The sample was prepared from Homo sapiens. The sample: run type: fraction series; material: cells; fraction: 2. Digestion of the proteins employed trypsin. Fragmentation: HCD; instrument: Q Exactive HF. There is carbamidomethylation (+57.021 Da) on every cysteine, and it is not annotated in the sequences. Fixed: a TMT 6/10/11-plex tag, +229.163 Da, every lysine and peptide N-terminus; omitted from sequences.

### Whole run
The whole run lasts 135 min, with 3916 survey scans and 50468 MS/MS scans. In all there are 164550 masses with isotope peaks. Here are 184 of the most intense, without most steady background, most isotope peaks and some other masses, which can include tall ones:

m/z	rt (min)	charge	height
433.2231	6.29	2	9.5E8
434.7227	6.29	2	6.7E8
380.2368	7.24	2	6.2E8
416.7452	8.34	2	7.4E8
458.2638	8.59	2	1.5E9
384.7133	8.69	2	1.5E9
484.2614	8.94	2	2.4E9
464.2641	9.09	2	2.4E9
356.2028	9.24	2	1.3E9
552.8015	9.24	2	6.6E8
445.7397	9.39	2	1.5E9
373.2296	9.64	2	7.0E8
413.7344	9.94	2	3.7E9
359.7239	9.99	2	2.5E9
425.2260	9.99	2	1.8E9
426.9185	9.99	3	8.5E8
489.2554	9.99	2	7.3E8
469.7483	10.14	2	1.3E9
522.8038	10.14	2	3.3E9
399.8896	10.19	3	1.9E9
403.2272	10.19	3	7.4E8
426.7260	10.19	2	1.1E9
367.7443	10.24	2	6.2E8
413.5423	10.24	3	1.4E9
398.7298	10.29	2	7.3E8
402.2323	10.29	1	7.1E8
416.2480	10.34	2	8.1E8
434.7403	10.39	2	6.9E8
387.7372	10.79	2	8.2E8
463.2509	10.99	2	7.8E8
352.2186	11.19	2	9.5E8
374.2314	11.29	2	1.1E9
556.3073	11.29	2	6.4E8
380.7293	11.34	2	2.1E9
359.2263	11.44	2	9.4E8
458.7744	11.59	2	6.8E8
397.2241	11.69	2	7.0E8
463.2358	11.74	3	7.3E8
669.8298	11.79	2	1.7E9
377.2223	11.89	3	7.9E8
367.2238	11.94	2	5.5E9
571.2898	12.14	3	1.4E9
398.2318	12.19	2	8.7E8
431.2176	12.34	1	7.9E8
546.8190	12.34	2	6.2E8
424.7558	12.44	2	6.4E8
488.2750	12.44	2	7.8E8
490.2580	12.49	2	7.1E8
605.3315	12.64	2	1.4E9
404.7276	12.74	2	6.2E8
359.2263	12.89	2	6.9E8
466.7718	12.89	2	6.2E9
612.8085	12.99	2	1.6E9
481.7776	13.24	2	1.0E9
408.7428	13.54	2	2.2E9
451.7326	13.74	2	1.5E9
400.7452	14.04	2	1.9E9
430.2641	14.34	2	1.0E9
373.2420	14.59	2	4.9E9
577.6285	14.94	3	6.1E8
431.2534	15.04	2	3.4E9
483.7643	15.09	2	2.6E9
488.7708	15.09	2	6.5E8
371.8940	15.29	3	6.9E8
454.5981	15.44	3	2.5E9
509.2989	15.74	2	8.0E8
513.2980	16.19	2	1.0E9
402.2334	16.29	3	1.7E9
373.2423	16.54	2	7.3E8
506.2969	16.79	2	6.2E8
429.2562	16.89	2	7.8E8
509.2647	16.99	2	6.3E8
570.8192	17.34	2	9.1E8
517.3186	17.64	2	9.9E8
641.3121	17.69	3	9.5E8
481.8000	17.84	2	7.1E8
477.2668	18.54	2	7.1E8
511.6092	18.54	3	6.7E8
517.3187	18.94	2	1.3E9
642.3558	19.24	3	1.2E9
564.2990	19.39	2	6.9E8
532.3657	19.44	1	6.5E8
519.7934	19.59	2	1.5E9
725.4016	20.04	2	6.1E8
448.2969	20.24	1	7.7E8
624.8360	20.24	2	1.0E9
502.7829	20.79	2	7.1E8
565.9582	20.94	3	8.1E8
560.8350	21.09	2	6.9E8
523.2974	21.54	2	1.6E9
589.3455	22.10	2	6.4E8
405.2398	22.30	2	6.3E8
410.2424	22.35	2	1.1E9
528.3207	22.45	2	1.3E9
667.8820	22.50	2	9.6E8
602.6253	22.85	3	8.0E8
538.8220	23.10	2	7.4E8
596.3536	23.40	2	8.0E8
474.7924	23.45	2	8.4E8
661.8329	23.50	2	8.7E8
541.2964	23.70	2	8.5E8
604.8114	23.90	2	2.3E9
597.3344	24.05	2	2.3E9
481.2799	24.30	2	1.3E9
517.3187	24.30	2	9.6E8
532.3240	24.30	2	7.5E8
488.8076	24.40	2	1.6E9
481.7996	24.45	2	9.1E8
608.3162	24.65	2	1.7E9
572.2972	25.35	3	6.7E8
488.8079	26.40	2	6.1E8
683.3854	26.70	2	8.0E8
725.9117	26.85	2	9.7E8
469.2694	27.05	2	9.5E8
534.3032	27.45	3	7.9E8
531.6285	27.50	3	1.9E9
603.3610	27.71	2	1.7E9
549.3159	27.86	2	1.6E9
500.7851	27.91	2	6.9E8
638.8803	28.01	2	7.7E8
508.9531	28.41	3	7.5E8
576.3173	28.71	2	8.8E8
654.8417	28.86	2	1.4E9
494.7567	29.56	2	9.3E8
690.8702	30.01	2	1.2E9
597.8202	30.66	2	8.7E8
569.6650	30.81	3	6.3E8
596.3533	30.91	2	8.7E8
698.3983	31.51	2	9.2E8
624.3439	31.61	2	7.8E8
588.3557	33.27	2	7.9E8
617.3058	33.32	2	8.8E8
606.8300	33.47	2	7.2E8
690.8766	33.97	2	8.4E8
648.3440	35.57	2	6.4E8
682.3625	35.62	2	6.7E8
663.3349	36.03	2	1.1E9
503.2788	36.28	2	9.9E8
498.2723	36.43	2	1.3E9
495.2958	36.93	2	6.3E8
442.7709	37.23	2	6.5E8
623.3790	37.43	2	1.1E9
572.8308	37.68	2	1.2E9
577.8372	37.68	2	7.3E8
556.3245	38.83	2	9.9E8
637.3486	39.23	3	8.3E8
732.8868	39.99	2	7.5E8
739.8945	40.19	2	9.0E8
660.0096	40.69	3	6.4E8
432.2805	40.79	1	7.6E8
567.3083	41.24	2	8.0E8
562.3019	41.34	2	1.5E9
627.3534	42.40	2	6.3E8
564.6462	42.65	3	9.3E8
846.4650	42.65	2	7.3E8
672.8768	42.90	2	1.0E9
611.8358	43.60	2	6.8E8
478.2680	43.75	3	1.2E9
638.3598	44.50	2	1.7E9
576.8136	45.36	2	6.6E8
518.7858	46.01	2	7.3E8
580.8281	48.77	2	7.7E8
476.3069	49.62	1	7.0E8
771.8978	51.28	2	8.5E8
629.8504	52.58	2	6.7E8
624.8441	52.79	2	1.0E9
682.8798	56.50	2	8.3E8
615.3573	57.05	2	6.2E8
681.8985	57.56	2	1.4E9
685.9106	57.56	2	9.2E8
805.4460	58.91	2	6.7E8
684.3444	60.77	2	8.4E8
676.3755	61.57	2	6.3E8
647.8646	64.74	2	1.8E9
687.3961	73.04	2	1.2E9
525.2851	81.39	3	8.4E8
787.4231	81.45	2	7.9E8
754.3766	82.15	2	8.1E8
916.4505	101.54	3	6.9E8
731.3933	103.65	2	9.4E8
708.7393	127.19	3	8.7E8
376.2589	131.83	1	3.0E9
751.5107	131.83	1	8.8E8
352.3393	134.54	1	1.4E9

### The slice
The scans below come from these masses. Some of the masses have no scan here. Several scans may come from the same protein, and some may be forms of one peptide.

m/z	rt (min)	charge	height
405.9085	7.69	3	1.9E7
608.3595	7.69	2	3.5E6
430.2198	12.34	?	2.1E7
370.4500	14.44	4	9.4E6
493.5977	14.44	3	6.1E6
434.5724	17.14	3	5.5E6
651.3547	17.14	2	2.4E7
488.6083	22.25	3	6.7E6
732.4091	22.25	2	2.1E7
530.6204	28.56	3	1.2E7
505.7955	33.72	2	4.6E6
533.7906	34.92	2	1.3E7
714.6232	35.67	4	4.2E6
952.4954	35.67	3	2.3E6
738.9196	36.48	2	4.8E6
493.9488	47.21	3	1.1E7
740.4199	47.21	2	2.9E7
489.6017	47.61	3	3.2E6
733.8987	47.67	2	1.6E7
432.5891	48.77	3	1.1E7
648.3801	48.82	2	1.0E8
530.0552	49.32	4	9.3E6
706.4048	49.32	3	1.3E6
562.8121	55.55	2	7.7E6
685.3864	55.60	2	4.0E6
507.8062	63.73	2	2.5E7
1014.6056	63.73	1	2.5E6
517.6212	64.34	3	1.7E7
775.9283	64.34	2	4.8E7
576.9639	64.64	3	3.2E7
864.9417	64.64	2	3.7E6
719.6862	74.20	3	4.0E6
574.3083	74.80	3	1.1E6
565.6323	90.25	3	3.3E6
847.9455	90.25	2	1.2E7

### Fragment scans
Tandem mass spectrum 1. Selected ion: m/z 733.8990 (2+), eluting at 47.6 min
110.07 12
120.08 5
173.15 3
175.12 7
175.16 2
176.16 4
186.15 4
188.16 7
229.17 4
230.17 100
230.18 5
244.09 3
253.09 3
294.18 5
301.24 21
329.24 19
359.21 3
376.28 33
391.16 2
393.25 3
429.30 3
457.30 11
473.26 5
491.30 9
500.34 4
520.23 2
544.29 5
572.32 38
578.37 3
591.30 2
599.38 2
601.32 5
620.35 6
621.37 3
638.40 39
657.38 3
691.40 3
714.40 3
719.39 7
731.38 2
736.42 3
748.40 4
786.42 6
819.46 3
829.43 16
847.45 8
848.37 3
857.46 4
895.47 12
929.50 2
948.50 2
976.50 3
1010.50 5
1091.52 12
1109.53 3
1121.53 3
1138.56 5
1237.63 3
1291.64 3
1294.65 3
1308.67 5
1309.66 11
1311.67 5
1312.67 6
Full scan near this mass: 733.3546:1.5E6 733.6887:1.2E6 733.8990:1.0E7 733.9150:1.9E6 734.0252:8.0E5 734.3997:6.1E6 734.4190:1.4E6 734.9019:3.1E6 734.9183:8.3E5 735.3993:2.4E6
Peak identities: 376.28 = y1, 491.30 = y2, 620.35 = y3, 748.40 = y4, 895.47 = y5, 1010.50 = y6, 1138.56 = y7, 329.24 = b1, 457.30 = b2, 572.32 = b3, 719.39 = b4, 847.45 = b5, 976.50 = b6, 1091.52 = b7, 731.38 = y4-NH3, 1121.53 = y7-NH3, 301.24 = a1, 429.30 = a2, 691.40 = a4, 819.46 = a5, 948.50 = a6, 244.09 = internal QD, 391.16 = internal QDF, 120.08 = imm(F), 230.17 = intact tag
Candidate sequences: {"VQDFQEDK": 0.99}

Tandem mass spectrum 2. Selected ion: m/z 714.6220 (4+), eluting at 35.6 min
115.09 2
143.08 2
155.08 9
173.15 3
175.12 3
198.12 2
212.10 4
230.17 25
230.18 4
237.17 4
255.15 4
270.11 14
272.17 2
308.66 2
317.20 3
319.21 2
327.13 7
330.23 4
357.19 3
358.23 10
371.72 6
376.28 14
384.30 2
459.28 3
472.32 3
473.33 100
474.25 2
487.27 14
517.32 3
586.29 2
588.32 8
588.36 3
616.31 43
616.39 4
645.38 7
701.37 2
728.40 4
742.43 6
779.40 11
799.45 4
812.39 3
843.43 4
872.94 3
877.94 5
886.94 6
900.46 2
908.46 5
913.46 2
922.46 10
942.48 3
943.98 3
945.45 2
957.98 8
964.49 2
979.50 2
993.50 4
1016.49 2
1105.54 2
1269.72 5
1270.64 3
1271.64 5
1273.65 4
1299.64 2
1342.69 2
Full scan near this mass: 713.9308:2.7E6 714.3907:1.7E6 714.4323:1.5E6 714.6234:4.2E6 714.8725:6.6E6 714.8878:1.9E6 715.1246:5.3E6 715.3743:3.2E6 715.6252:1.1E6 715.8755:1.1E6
Peak identities: 376.28 = y1, 473.33 = y2, 237.17 = y2++, 588.36 = y3, 645.38 = y4, 742.43 = y5, 371.72 = y5++, 799.45 = y6, 358.23 = b1, 487.27 = b2, 616.31 = b3, 964.49 = b7, 779.40 = b12++, 843.43 = b13++, 886.94 = b14++, 922.46 = b15++, 957.98 = b16++, 993.50 = b17++, 877.94 = b14-H2O++, 913.46 = b15-H2O++, 330.23 = a1, 459.28 = a2, 588.32 = a3, 115.09 = internal AA-CO, 143.08 = internal AA, 155.08 = internal PG, 212.10 = internal GPG, 270.11 = internal PGD, 327.13 = internal GPGD, 230.17 = intact tag
Candidate sequences: {"QEEPPPGPQRPDQSAAAAGPGDPK": 0.99}

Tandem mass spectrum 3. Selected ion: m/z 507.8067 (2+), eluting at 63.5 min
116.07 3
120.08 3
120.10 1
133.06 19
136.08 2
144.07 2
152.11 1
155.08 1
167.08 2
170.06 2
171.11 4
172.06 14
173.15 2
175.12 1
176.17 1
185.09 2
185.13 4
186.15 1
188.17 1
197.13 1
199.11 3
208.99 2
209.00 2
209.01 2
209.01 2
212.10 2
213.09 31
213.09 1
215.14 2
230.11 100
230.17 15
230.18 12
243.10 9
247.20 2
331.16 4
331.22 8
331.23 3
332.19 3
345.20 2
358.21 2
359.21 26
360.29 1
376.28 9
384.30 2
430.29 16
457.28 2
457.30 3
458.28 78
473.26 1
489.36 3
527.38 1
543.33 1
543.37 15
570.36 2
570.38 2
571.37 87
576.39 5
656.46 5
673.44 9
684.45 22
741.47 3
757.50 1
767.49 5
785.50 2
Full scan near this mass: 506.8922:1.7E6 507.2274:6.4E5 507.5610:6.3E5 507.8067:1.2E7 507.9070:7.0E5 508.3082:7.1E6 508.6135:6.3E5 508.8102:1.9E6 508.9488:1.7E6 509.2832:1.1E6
Peak identities: 133.06 = y1, 230.11 = y2, 331.16 = y3, 359.21 = b1, 458.28 = b2, 571.37 = b3, 684.45 = b4, 785.50 = b5, 212.10 = y2-H2O, 213.09 = y2-NH3, 767.49 = b5-H2O, 331.22 = a1, 430.29 = a2, 543.37 = a3, 656.46 = a4, 757.50 = a5, 171.11 = internal TP-CO, 197.13 = internal IT-H2O, 199.11 = internal TP, 215.14 = internal IT, 230.17 = intact tag
Candidate sequences: {"EVIITPN": 0.98}

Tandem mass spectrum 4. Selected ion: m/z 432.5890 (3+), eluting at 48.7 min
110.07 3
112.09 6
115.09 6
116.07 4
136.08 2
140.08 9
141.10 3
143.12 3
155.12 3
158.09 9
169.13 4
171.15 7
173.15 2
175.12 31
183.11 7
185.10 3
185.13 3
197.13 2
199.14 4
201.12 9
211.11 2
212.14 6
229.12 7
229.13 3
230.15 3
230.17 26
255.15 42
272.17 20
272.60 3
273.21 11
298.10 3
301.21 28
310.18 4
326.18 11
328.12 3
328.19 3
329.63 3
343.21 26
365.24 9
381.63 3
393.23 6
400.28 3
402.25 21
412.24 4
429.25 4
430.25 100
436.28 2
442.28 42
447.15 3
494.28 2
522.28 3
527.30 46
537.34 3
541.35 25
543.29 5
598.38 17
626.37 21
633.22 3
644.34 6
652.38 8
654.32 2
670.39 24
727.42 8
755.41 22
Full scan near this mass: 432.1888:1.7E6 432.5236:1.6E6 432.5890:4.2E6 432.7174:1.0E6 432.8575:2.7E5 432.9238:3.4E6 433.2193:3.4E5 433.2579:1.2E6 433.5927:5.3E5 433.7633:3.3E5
Peak identities: 175.12 = y1, 272.17 = y2, 343.21 = y3, 442.28 = y4, 541.35 = y5, 670.39 = y6, 301.21 = b1, 430.25 = b2, 527.30 = b3, 626.37 = b4, 755.41 = b5, 158.09 = y1-NH3, 255.15 = y2-NH3, 326.18 = y3-NH3, 652.38 = y6-H2O, 412.24 = b2-H2O, 273.21 = a1, 402.25 = a2, 598.38 = a4, 727.42 = a5, 169.13 = internal PV-CO, 171.15 = internal VV-CO, 197.13 = internal PV, 199.14 = internal VV, 201.12 = internal VE-CO, 211.11 = internal VE-H2O, 229.12 = internal VE, 310.18 = internal VEV-H2O, 328.19 = internal VEV, 112.09 = imm(R-NH3), 230.17 = intact tag
Candidate sequences: {"AEPVEVVAPR": 0.99}

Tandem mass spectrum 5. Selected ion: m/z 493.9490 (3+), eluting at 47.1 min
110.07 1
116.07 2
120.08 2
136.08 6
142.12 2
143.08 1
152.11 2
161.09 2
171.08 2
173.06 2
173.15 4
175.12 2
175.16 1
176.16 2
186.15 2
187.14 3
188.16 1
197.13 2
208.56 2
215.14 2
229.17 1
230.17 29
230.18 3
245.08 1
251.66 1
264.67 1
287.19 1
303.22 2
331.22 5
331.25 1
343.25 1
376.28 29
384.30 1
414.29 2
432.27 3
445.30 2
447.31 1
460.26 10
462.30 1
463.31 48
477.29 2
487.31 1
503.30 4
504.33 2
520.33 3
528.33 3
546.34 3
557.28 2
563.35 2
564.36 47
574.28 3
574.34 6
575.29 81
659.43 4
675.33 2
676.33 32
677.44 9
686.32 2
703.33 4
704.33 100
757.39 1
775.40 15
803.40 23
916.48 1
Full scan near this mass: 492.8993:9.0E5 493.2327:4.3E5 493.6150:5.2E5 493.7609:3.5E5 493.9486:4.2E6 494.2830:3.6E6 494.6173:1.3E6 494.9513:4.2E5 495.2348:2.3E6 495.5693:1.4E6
Peak identities: 376.28 = y1, 463.31 = y2, 564.36 = y3, 677.44 = y4, 331.22 = b1, 460.26 = b2, 575.29 = b3, 704.33 = b4, 803.40 = b5, 916.48 = b6, 445.30 = y2-H2O, 546.34 = y3-H2O, 659.43 = y4-H2O, 557.28 = b3-H2O, 686.32 = b4-H2O, 303.22 = a1, 432.27 = a2, 676.33 = a4, 775.40 = a5, 187.14 = internal LT-CO, 197.13 = internal LT-H2O, 215.14 = internal LT, 245.08 = internal ED, 230.17 = intact tag
Candidate sequences: {"TEDEVLTSK": 0.99}

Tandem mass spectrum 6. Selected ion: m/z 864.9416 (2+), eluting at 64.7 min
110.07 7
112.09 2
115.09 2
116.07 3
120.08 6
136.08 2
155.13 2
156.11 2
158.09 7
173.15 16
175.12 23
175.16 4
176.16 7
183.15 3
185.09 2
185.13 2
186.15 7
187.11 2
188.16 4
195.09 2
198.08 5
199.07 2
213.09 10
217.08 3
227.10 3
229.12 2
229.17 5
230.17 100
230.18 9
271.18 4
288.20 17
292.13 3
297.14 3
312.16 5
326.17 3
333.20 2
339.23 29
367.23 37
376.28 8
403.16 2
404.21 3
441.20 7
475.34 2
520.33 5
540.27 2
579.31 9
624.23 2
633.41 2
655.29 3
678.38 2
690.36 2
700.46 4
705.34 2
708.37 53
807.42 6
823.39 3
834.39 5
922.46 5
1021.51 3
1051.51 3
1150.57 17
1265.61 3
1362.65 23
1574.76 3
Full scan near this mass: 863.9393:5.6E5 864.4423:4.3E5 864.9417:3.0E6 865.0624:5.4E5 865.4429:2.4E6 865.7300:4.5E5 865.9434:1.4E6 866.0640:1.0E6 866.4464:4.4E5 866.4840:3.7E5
Peak identities: 175.12 = y1, 288.20 = y2, 708.37 = y6, 823.39 = y7, 922.46 = y8, 1051.51 = y9, 1150.57 = y10, 1265.61 = y11, 1362.65 = y12, 367.23 = b1, 579.31 = b3, 678.38 = b4, 807.42 = b5, 1021.51 = b7, 158.09 = y1-NH3, 271.18 = y2-NH3, 690.36 = y6-H2O, 339.23 = a1, 185.09 = internal PD-CO, 199.07 = internal SE-H2O, 213.09 = internal PD, 217.08 = internal SE, 229.12 = internal VE, 292.13 = internal GFS, 312.16 = internal PDV, 441.20 = internal PDVE, 540.27 = internal PDVEV, 655.29 = internal PDVEVD, 110.07 = imm(H), 112.09 = imm(R-NH3), 120.08 = imm(F), 230.17 = intact tag
Candidate sequences: {"HPDVEVDGFSELR": 0.99}

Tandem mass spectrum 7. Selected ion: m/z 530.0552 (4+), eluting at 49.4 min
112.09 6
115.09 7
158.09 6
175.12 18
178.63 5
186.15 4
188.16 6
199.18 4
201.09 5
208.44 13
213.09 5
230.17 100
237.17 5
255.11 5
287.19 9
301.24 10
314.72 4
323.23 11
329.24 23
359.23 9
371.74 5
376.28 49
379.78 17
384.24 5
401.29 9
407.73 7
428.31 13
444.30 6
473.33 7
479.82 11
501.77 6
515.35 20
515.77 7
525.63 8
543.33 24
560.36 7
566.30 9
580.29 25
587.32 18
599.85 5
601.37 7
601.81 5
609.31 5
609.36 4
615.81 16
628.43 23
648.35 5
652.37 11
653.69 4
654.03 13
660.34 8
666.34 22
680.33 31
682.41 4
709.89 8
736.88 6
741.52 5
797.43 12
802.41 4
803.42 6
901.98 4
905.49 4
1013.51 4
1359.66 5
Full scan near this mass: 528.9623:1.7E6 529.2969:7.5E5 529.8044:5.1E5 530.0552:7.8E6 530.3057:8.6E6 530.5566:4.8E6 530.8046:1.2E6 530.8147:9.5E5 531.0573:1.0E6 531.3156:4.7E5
Peak identities: 376.28 = y1, 323.23 = y3++, 379.78 = y4++, 444.30 = y5++, 479.82 = y6++, 652.37 = y9++, 709.89 = y10++, 525.63 = y11+++, 329.24 = b1, 428.31 = b2, 543.33 = b3, 407.73 = b5++, 515.77 = b7++, 580.29 = b8++, 615.81 = b9++, 1359.66 = b10, 680.33 = b10++, 736.88 = b11++, 515.35 = y2-NH3, 628.43 = y3-NH3, 314.72 = y3-NH3++, 741.52 = y4-NH3, 599.85 = y8-H2O++, 682.41 = b4-NH3, 797.43 = b5-NH3, 1013.51 = b7-NH3, 301.24 = a1, 201.09 = internal EA, 112.09 = imm(R-NH3), 230.17 = intact tag
Candidate sequences: {"VVDRDSEEAEIIRK": 0.99}

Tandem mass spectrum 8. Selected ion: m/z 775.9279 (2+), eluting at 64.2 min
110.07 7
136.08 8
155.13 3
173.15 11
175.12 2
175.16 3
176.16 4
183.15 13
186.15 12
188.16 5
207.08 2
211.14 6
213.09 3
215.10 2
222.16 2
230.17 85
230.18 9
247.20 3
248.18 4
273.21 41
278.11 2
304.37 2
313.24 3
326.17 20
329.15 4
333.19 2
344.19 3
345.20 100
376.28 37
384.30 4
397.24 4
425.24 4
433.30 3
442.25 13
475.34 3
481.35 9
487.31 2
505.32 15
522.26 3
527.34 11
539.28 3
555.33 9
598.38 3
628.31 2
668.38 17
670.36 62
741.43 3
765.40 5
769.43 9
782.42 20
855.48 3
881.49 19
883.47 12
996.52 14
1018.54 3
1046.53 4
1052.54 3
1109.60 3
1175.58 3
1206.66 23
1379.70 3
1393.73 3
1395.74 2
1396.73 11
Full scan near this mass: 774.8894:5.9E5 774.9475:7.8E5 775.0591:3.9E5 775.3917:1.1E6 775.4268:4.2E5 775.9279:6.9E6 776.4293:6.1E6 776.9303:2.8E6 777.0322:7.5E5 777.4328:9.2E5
Peak identities: 376.28 = y1, 505.32 = y2, 668.38 = y3, 782.42 = y4, 881.49 = y5, 996.52 = y6, 1109.60 = y7, 1206.66 = y8, 345.20 = b1, 442.25 = b2, 555.33 = b3, 670.36 = b4, 769.43 = b5, 883.47 = b6, 1046.53 = b7, 1175.58 = b8, 487.31 = y2-H2O, 765.40 = y4-NH3, 527.34 = a3, 741.43 = a5, 855.48 = a6, 1018.54 = a7, 183.15 = internal PI-CO, 211.14 = internal PI, 215.10 = internal DV, 278.11 = internal NY, 326.17 = internal PID, 329.15 = internal DVN, 425.24 = internal PIDV, 539.28 = internal PIDVN, 136.08 = imm(Y), 230.17 = intact tag
Candidate sequences: {"DPIDVNYEK": 0.99}

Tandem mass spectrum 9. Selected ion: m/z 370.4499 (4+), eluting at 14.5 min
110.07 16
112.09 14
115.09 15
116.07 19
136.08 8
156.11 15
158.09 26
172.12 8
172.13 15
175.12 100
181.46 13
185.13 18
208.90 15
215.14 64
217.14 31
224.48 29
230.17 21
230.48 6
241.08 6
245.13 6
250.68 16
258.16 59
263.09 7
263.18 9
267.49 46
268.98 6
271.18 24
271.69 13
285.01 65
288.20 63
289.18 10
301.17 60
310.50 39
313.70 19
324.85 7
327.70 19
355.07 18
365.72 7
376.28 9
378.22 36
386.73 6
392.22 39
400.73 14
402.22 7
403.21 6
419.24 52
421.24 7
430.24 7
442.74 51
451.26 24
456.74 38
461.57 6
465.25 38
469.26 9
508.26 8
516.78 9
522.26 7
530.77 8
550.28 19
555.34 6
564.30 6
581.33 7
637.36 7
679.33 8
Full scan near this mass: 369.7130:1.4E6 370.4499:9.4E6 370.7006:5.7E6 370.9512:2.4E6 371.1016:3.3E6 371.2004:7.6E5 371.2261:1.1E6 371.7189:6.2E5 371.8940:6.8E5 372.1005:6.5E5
Peak identities: 175.12 = y1, 288.20 = y2, 419.24 = y3, 550.28 = y4, 679.33 = y5, 271.69 = b2++, 181.46 = b2+++, 224.48 = b3+++, 400.73 = b4++, 267.49 = b4+++, 465.25 = b5++, 310.50 = b5+++, 530.77 = b6++, 158.09 = y1-NH3, 271.18 = y2-NH3, 402.22 = y3-NH3, 263.18 = b2-NH3++, 327.70 = b3-NH3++, 392.22 = b4-NH3++, 456.74 = b5-NH3++, 522.26 = b6-NH3++, 217.14 = internal MI-CO, 245.13 = internal MI, 263.09 = internal MM, 112.09 = imm(R-NH3), 230.17 = intact tag
Candidate sequences: {"RREEEMMIR": 0.99}

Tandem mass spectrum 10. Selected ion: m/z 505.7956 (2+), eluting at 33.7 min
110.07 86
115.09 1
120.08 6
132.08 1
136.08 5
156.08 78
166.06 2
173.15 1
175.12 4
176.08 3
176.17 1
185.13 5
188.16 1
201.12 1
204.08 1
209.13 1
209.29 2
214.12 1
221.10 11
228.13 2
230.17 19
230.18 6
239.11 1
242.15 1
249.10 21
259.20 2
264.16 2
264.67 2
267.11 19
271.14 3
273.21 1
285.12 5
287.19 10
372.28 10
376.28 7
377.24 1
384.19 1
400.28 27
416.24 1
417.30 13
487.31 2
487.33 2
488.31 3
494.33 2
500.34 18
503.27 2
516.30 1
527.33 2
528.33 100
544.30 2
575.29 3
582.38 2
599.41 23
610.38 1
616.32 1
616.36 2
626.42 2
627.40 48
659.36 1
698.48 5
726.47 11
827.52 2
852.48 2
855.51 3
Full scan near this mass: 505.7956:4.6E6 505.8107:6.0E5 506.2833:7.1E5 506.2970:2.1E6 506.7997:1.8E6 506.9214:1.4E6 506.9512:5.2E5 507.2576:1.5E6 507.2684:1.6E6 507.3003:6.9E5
Peak identities: 156.08 = y1, 285.12 = y2, 384.19 = y3, 287.19 = b1, 400.28 = b2, 528.33 = b3, 627.40 = b4, 726.47 = b5, 855.51 = b6, 267.11 = y2-H2O, 610.38 = b4-NH3, 259.20 = a1, 372.28 = a2, 500.34 = a3, 599.41 = a4, 698.48 = a5, 827.52 = a6, 228.13 = internal QV, 242.15 = internal LQ, 110.07 = imm(H), 230.17 = intact tag
Candidate sequences: {"GLQVVEH": 0.98}

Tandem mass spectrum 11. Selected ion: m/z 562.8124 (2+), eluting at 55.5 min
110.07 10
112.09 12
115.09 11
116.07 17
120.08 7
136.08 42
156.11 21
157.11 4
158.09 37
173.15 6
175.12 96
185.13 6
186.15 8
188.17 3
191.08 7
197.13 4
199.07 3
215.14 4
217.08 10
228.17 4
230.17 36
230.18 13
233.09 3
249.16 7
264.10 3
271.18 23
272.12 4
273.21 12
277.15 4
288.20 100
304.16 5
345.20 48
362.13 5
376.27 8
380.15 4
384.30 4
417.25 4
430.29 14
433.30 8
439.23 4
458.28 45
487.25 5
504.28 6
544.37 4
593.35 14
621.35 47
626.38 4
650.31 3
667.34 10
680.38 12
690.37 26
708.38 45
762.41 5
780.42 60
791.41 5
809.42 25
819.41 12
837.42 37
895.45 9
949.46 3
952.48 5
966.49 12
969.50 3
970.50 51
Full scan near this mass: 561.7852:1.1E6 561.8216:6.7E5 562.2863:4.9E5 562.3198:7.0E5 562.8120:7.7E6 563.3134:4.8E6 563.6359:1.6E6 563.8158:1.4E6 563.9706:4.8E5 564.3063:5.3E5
Peak identities: 175.12 = y1, 288.20 = y2, 417.25 = y3, 504.28 = y4, 667.34 = y5, 780.42 = y6, 345.20 = b1, 458.28 = b2, 621.35 = b3, 708.38 = b4, 837.42 = b5, 157.11 = y1-H2O, 158.09 = y1-NH3, 271.18 = y2-NH3, 487.25 = y4-NH3, 650.31 = y5-NH3, 762.41 = y6-H2O, 690.37 = b4-H2O, 819.41 = b5-H2O, 430.29 = a2, 593.35 = a3, 680.38 = a4, 809.42 = a5, 199.07 = internal SE-H2O, 217.08 = internal SE, 249.16 = internal LY-CO, 277.15 = internal LY, 362.13 = internal YSE-H2O, 380.15 = internal YSE, 112.09 = imm(R-NH3), 136.08 = imm(Y), 230.17 = intact tag
Candidate sequences: {"DLYSELR": 0.99}

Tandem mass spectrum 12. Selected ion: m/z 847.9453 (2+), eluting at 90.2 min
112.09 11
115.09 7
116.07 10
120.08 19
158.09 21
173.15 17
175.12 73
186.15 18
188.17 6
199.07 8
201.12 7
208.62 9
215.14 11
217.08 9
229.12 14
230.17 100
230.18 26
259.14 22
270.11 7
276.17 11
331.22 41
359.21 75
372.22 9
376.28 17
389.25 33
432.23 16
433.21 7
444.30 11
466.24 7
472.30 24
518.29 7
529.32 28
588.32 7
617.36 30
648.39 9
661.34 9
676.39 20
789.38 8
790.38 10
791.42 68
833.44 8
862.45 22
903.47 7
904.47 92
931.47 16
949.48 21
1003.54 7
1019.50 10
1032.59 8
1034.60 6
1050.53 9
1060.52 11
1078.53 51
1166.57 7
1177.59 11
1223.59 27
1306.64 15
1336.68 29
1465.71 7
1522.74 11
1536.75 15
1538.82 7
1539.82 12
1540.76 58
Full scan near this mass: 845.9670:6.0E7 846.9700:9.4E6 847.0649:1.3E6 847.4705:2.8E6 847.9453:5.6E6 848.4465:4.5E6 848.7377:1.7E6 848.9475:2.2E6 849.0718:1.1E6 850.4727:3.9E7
Peak identities: 175.12 = y1, 276.17 = y2, 389.25 = y3, 518.29 = y4, 617.36 = y5, 833.44 = y7, 904.47 = y8, 1019.50 = y9, 1166.57 = y10, 1223.59 = y11, 1336.68 = y12, 359.21 = b1, 472.30 = b2, 529.32 = b3, 676.39 = b4, 791.42 = b5, 862.45 = b6, 949.48 = b7, 1078.53 = b8, 1177.59 = b9, 1306.64 = b10, 158.09 = y1-NH3, 259.14 = y2-NH3, 372.22 = y3-NH3, 931.47 = b7-H2O, 1060.52 = b8-H2O, 331.22 = a1, 444.30 = a2, 648.39 = a4, 1050.53 = a8, 199.07 = internal SE-H2O, 201.12 = internal EV-CO, 215.14 = internal LT, 217.08 = internal SE, 229.12 = internal EV, 433.21 = internal LGFD, 112.09 = imm(R-NH3), 120.08 = imm(F), 230.17 = intact tag
Candidate sequences: {"ELGFDASEVELTR": 0.99}

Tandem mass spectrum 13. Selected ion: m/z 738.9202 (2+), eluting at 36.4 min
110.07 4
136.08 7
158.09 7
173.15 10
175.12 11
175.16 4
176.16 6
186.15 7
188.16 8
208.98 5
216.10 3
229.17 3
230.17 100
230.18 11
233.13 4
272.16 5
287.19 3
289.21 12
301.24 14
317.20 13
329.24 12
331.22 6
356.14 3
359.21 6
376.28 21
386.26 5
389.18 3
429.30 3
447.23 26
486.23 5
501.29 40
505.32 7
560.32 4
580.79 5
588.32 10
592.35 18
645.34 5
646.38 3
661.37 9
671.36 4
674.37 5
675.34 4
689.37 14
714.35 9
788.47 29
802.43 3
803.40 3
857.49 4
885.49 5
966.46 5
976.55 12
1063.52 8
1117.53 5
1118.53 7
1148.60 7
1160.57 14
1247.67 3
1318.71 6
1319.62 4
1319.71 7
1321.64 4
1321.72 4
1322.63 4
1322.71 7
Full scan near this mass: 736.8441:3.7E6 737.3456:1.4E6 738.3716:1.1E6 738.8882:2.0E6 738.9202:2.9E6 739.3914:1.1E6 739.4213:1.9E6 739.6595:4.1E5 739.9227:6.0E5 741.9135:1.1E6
Peak identities: 376.28 = y1, 505.32 = y2, 592.35 = y3, 788.47 = y5, 976.55 = y7, 1148.60 = y9, 329.24 = b1, 386.26 = b2, 501.29 = b3, 588.32 = b4, 689.37 = b5, 885.49 = b7, 671.36 = b5-H2O, 301.24 = a1, 560.32 = a4, 661.37 = a5, 857.49 = a7, 230.17 = intact tag
Candidate sequences: {"VGDSTPVSEK": 0.99}

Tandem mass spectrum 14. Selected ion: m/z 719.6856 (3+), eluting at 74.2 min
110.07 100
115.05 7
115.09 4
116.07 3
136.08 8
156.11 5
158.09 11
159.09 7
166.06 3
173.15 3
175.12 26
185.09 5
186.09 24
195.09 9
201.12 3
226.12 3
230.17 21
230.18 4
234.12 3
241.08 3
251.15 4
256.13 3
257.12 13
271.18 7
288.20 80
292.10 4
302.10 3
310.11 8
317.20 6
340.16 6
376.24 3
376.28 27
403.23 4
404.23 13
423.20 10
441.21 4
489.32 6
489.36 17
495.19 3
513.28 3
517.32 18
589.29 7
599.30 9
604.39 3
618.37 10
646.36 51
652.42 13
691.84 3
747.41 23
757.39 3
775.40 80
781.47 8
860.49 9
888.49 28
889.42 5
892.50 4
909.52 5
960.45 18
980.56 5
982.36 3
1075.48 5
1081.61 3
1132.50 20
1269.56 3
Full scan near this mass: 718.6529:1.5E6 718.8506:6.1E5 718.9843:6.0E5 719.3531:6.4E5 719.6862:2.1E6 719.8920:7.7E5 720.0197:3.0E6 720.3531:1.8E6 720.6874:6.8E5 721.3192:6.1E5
Peak identities: 175.12 = y1, 288.20 = y2, 403.23 = y3, 589.29 = y5, 889.42 = y7, 960.45 = y8, 1075.48 = y9, 1132.50 = y10, 1269.56 = y11, 317.20 = b1, 404.23 = b2, 517.32 = b3, 646.36 = b4, 775.40 = b5, 888.49 = b6, 513.28 = b7++, 599.30 = b9++, 691.84 = b11++, 158.09 = y1-NH3, 271.18 = y2-NH3, 757.39 = b5-H2O, 376.24 = a2, 489.32 = a3, 618.37 = a4, 747.41 = a5, 860.49 = a6, 186.09 = internal AN, 195.09 = internal HG, 201.12 = internal SL, 251.15 = internal LH, 302.10 = internal GED, 310.11 = internal HGD, 423.20 = internal LHGD, 110.07 = imm(H), 159.09 = imm(W), 230.17 = intact tag
Candidate sequences: {"SSLEELHGDANWGEDLR": 0.99}

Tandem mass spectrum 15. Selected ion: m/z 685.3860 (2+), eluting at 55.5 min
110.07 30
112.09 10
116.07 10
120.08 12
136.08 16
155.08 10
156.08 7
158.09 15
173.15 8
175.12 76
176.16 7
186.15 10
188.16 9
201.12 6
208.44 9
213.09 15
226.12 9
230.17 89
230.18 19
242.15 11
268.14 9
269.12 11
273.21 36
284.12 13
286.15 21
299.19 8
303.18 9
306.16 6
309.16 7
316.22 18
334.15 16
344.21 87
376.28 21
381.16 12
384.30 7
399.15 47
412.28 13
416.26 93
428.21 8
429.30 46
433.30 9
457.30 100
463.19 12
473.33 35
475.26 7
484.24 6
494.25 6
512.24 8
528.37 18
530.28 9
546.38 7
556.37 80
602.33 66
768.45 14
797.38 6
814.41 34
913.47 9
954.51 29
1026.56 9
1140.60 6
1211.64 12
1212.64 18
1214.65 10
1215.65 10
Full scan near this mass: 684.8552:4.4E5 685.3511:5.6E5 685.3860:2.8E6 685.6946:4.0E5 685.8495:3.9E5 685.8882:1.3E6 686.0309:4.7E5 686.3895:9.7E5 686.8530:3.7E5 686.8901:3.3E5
Peak identities: 175.12 = y1, 303.18 = y2, 416.26 = y3, 602.33 = y5, 814.41 = y7, 913.47 = y8, 1026.56 = y9, 344.21 = b1, 457.30 = b2, 556.37 = b3, 768.45 = b5, 954.51 = b7, 158.09 = y1-NH3, 286.15 = y2-NH3, 797.38 = y7-NH3, 316.22 = a1, 429.30 = a2, 528.37 = a3, 213.09 = internal PD, 242.15 = internal IQ, 284.12 = internal PDA, 399.15 = internal PDAD, 428.21 = internal ADIQ, 512.24 = internal PDADI, 112.09 = imm(R-NH3), 230.17 = intact tag
Candidate sequences: {"NLVPDADIQR": 0.99}

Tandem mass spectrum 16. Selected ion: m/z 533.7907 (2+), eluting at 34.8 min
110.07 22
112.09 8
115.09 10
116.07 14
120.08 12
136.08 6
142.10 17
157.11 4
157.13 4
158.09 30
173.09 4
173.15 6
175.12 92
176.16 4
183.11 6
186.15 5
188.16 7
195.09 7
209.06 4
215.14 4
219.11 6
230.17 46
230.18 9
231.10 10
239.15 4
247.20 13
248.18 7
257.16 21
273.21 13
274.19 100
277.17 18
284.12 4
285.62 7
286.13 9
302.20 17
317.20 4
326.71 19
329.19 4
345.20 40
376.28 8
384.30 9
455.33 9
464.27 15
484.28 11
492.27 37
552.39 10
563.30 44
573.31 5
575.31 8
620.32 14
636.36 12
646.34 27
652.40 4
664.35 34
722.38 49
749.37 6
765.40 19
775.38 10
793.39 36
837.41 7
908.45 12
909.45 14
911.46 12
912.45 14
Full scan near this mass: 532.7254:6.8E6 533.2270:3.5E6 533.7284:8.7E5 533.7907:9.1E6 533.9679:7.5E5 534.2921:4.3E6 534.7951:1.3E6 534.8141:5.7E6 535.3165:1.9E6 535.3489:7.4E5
Peak identities: 175.12 = y1, 274.19 = y2, 575.31 = y5, 722.38 = y6, 345.20 = b1, 492.27 = b2, 563.30 = b3, 664.35 = b4, 793.39 = b5, 157.11 = y1-H2O, 158.09 = y1-NH3, 257.16 = y2-NH3, 646.34 = b4-H2O, 775.38 = b5-H2O, 317.20 = a1, 464.27 = a2, 636.36 = a4, 765.40 = a5, 173.09 = internal AT, 219.11 = internal FA, 231.10 = internal TE, 112.09 = imm(R-NH3), 120.08 = imm(F), 230.17 = intact tag
Candidate sequences: {"DFATEVR": 0.99}

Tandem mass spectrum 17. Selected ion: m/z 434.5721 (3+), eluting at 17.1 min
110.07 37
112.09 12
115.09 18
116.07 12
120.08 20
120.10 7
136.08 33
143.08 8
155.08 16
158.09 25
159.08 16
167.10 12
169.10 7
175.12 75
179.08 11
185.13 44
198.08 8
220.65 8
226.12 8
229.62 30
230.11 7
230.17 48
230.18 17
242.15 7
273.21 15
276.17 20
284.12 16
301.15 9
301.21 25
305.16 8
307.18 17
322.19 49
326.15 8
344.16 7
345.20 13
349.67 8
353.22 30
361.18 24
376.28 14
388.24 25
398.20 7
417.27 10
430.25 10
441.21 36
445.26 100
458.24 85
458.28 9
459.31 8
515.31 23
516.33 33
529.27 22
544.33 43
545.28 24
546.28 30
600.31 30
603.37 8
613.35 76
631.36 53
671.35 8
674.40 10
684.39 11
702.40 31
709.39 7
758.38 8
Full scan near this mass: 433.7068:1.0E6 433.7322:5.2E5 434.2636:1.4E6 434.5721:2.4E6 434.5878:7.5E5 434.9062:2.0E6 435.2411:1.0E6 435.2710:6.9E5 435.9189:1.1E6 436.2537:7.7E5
Peak identities: 175.12 = y1, 361.18 = y3, 458.24 = y4, 229.62 = y4++, 529.27 = y5, 600.31 = y6, 671.35 = y7, 758.38 = y8, 301.21 = b1, 388.24 = b2, 445.26 = b3, 544.33 = b4, 631.36 = b5, 702.40 = b6, 158.09 = y1-NH3, 344.16 = y3-NH3, 441.21 = y4-NH3, 613.35 = b5-H2O, 684.39 = b6-H2O, 273.21 = a1, 417.27 = a3, 516.33 = a4, 603.37 = a5, 674.40 = a6, 115.09 = internal AA-CO, 143.08 = internal AA, 155.08 = internal PG, 159.08 = internal SA, 169.10 = internal AP, 226.12 = internal APG, 230.11 = internal SAA, 284.12 = internal PGE, 301.15 = internal SAAA, 112.09 = imm(R-NH3), 230.17 = intact tag
Candidate sequences: {"ASGVSAAAPGER": 0.99}

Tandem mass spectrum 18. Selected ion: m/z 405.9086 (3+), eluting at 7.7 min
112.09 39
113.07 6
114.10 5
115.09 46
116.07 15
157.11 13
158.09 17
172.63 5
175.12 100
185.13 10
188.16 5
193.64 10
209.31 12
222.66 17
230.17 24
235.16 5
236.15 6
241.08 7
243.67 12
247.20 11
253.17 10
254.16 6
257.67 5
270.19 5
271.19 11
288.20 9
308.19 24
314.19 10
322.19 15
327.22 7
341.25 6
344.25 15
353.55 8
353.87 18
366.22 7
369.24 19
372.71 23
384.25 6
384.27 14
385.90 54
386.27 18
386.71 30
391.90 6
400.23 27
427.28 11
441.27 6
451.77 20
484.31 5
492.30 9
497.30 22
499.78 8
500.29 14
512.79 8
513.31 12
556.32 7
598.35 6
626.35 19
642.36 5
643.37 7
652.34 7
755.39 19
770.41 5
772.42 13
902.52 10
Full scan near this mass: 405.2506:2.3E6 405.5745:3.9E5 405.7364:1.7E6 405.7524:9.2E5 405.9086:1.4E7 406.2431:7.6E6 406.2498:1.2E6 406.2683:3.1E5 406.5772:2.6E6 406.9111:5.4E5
Peak identities: 175.12 = y1, 222.66 = y3++, 386.27 = b1, 193.64 = b1++, 257.67 = b2++, 643.37 = b3, 322.19 = b3++, 772.42 = b4, 386.71 = b4++, 157.11 = y1-H2O, 158.09 = y1-NH3, 314.19 = y2-NH3, 427.28 = y3-NH3, 556.32 = y4-NH3, 497.30 = b2-NH3, 626.35 = b3-NH3, 755.39 = b4-NH3, 512.79 = b6-NH3++, 400.23 = parent-NH3+++, 112.09 = imm(R-NH3), 230.17 = intact tag
Candidate sequences: {"RQEELRR": 0.90}

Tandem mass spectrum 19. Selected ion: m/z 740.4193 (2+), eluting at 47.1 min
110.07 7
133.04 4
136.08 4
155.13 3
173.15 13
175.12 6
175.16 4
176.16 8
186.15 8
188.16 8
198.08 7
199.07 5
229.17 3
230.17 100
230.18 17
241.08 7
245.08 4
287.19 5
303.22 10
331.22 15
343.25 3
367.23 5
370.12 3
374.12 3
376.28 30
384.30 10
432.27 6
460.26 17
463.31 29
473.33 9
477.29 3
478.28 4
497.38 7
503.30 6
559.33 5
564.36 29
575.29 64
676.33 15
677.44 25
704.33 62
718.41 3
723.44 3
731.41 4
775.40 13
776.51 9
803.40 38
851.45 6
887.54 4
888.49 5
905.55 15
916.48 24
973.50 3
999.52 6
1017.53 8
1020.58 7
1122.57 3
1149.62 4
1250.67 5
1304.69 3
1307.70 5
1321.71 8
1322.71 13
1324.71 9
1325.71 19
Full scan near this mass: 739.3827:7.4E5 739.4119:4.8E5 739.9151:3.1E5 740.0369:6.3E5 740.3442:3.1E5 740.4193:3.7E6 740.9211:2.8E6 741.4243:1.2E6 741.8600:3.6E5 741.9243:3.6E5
The same neutral mass as scan 5, at another charge and at about the same time. The peaks in common include scan 5's b3, b4, b5, b6, y1, y2, y3 and y4.
Peak identities: 376.28 = y1, 463.31 = y2, 564.36 = y3, 677.44 = y4, 776.51 = y5, 905.55 = y6, 1020.58 = y7, 1149.62 = y8, 331.22 = b1, 460.26 = b2, 575.29 = b3, 704.33 = b4, 803.40 = b5, 916.48 = b6, 1017.53 = b7, 887.54 = y6-H2O, 999.52 = b7-H2O, 303.22 = a1, 432.27 = a2, 676.33 = a4, 775.40 = a5, 888.49 = a6, 731.41 = parent-H2O++, 245.08 = internal ED, 374.12 = internal EDE, 230.17 = intact tag
Candidate sequences: {"TEDEVLTSK": 0.99}

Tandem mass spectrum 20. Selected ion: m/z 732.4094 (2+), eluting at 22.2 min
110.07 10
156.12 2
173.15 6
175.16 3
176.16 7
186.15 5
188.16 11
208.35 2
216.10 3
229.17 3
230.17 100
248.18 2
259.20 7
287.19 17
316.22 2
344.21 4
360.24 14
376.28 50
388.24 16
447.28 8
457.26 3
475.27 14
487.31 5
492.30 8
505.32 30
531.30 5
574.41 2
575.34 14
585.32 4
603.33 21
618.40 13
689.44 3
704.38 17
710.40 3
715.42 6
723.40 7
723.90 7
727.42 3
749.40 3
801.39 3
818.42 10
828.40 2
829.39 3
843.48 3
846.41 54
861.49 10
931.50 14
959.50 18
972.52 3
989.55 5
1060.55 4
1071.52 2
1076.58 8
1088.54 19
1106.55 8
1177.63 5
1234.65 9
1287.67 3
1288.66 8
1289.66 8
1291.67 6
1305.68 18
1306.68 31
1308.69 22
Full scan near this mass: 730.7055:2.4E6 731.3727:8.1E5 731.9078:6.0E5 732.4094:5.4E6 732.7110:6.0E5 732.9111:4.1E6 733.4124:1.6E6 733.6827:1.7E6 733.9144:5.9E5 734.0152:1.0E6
Peak identities: 376.28 = y1, 505.32 = y2, 618.40 = y3, 861.49 = y5, 989.55 = y6, 1076.58 = y7, 1177.63 = y8, 287.19 = b1, 388.24 = b2, 475.27 = b3, 603.33 = b4, 846.41 = b6, 959.50 = b7, 1088.54 = b8, 487.31 = y2-H2O, 715.42 = y4-NH3, 843.48 = y5-H2O, 972.52 = y6-NH3, 457.26 = b3-H2O, 585.32 = b4-H2O, 828.40 = b6-H2O, 829.39 = b6-NH3, 1071.52 = b8-NH3, 259.20 = a1, 360.24 = a2, 447.28 = a3, 575.34 = a4, 818.42 = a6, 931.50 = a7, 1060.55 = a8, 723.40 = parent-H2O++, 723.90 = parent-NH3++, 216.10 = internal SQ, 230.17 = intact tag
Candidate sequences: {"GTSQENIEK": 0.99}

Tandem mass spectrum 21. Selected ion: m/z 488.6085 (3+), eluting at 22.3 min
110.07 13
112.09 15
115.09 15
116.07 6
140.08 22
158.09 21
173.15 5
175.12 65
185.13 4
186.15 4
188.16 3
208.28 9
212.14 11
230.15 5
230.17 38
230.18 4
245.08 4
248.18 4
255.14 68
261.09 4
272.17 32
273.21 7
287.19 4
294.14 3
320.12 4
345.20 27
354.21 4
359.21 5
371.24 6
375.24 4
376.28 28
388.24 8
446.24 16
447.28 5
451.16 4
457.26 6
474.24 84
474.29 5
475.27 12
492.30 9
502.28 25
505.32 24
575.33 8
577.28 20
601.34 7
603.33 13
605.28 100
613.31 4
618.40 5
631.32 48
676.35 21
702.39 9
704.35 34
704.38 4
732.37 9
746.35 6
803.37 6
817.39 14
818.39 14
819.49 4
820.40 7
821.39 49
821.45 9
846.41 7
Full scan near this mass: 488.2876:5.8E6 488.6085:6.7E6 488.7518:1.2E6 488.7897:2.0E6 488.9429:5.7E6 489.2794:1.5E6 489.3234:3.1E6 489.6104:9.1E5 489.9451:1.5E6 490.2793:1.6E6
Same neutral mass as scan 20, in a different charge state and at about the same time. Recurring here: that scan's b1, b2, b3, b4, b6, y1, y2 and y3.
Peak identities: 376.28 = y1, 505.32 = y2, 618.40 = y3, 287.19 = b1, 388.24 = b2, 475.27 = b3, 603.33 = b4, 732.37 = b5, 846.41 = b6, 457.26 = b3-H2O, 447.28 = a3, 575.33 = a4, 704.38 = a5, 230.17 = intact tag
Candidate sequences: {"GTSQENIEK": 0.90}

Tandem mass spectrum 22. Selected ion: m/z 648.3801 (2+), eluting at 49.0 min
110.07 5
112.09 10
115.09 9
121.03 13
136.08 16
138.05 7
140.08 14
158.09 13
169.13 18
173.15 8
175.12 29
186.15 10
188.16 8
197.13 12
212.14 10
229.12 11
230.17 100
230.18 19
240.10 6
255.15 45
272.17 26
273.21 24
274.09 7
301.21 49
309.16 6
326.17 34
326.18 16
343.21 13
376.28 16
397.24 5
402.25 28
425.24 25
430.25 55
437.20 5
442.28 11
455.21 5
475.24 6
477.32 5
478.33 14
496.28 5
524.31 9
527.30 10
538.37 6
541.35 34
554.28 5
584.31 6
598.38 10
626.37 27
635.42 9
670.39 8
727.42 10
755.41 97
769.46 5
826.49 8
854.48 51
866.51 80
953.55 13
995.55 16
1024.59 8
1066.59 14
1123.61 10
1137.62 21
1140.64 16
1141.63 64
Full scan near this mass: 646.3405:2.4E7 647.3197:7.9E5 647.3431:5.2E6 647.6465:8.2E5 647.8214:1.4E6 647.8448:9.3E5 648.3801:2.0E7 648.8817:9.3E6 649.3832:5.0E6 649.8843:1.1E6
Same neutral mass as scan 4, in a different charge state and at about the same time. Shared peaks include that scan's b4, b5, y1, y2, y3, y4, y5 and y6.
Peak identities: 175.12 = y1, 272.17 = y2, 343.21 = y3, 442.28 = y4, 541.35 = y5, 670.39 = y6, 769.46 = y7, 866.51 = y8, 995.55 = y9, 301.21 = b1, 430.25 = b2, 527.30 = b3, 626.37 = b4, 755.41 = b5, 854.48 = b6, 953.55 = b7, 1024.59 = b8, 158.09 = y1-NH3, 255.15 = y2-NH3, 326.18 = y3-NH3, 273.21 = a1, 402.25 = a2, 598.38 = a4, 727.42 = a5, 826.49 = a6, 169.13 = internal PV-CO, 197.13 = internal PV, 229.12 = internal VE, 326.17 = internal EPV, 425.24 = internal PVEV, 455.21 = internal EPVE, 524.31 = internal PVEVV, 112.09 = imm(R-NH3), 230.17 = intact tag
Candidate sequences: {"AEPVEVVAPR": 0.99}

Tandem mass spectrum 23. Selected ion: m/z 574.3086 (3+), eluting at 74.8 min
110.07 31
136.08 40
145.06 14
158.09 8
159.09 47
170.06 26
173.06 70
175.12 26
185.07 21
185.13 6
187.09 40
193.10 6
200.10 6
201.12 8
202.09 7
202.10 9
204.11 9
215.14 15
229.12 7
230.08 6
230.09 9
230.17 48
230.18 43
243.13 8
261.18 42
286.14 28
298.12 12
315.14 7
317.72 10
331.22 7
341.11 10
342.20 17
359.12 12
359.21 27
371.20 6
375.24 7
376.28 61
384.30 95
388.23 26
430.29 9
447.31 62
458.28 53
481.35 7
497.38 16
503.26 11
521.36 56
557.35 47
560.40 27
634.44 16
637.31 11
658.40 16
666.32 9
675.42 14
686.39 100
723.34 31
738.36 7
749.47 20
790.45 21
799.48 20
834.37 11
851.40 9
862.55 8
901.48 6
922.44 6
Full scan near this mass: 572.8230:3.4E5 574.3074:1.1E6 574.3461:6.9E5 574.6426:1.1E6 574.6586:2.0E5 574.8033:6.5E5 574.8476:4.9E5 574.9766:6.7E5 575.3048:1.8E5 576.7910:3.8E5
Peak identities: 175.12 = y1, 388.23 = y3, 503.26 = y4, 666.32 = y5, 723.34 = y6, 851.40 = y7, 922.44 = y8, 359.21 = b1, 458.28 = b2, 557.35 = b3, 686.39 = b4, 799.48 = b5, 158.09 = y1-NH3, 371.20 = y3-NH3, 834.37 = y7-NH3, 331.22 = a1, 430.29 = a2, 658.40 = a4, 342.20 = internal VEL, 136.08 = imm(Y), 230.17 = intact tag
Candidate sequences: {"EVVELAQGYDNVR": 0.99}

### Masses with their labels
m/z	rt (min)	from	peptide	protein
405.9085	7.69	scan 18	RQEELRR	SFPQ (or a close relative)
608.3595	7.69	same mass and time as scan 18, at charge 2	RQEELRR	SFPQ (or a close relative)
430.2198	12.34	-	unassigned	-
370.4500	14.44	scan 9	RREEEMMIR	SFPQ
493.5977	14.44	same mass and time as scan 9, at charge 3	RREEEMMIR	SFPQ
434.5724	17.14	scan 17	ASGVSAAAPGER	NELFB
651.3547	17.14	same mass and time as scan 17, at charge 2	ASGVSAAAPGER	NELFB
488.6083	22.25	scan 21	GTSQENIEK	PHYH
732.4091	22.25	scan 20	GTSQENIEK	PHYH
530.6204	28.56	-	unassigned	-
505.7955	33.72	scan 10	GLQVVEH	ALDH6A1
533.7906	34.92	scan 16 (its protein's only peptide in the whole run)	DFATEVR	STAM2 (rests on one peptide)
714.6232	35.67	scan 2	QEEPPPGPQRPDQSAAAAGPGDPK	TRIR
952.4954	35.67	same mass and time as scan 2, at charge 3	QEEPPPGPQRPDQSAAAAGPGDPK	TRIR
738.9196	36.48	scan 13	VGDSTPVSEK	GORASP2
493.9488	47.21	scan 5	TEDEVLTSK	TRIR
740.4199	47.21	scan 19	TEDEVLTSK	TRIR
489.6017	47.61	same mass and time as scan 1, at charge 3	VQDFQEDK	PHYH
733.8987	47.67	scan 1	VQDFQEDK	PHYH
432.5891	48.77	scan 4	AEPVEVVAPR	PARP1
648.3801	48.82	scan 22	AEPVEVVAPR	PARP1
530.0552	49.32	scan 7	VVDRDSEEAEIIRK	PARP1
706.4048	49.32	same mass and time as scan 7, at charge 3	VVDRDSEEAEIIRK	PARP1
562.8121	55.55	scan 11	DLYSELR	GPC1
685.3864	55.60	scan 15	NLVPDADIQR	PHYH
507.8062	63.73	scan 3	EVIITPN	GORASP2
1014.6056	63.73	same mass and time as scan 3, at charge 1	EVIITPN	GORASP2
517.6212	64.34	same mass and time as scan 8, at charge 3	DPIDVNYEK	PARP1
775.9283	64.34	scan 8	DPIDVNYEK	PARP1
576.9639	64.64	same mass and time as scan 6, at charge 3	HPDVEVDGFSELR	PARP1
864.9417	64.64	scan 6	HPDVEVDGFSELR	PARP1
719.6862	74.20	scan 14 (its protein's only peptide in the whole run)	SSLEELHGDANWGEDLR	SUN2 (rests on one peptide)
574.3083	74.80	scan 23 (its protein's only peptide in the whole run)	EVVELAQGYDNVR	XYLT2 (rests on one peptide)
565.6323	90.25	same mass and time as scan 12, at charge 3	ELGFDASEVELTR	CCN1
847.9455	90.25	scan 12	ELGFDASEVELTR	CCN1

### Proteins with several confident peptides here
- Scans 1, 15, 20 and 21: 3 peptides of Phytanoyl-CoA dioxygenase, peroxisomal (PHYH, O14832). These scans cover residues 71-80, 121-128 and 294-302 of its 338 residues.
- Scans 2, 5 and 19: 2 peptides of Telomerase RNA component interacting RNase (TRIR, Q9BQ61). These scans cover residues 81-104 and 138-146 of its 176 residues.
- Scans 3 and 13: 2 peptides of Golgi reassembly-stacking protein 2 (GORASP2, Q9H8Y8). These scans cover residues 175-181 and 429-438 of its 452 residues.
- Scans 4, 6, 7, 8 and 22: 4 peptides of Poly [ADP-ribose] polymerase 1 (PARP1, P09874). These scans cover residues 66-78, 487-496, 788-796 and 803-816 of its 1014 residues.
- Scans 9 and 18: 2 peptides of Splicing factor, proline- and glutamine-rich (SFPQ, P23246). These scans cover residues 542-548 and 573-581 of its 707 residues. 1 of the peptides could also come from a close relative.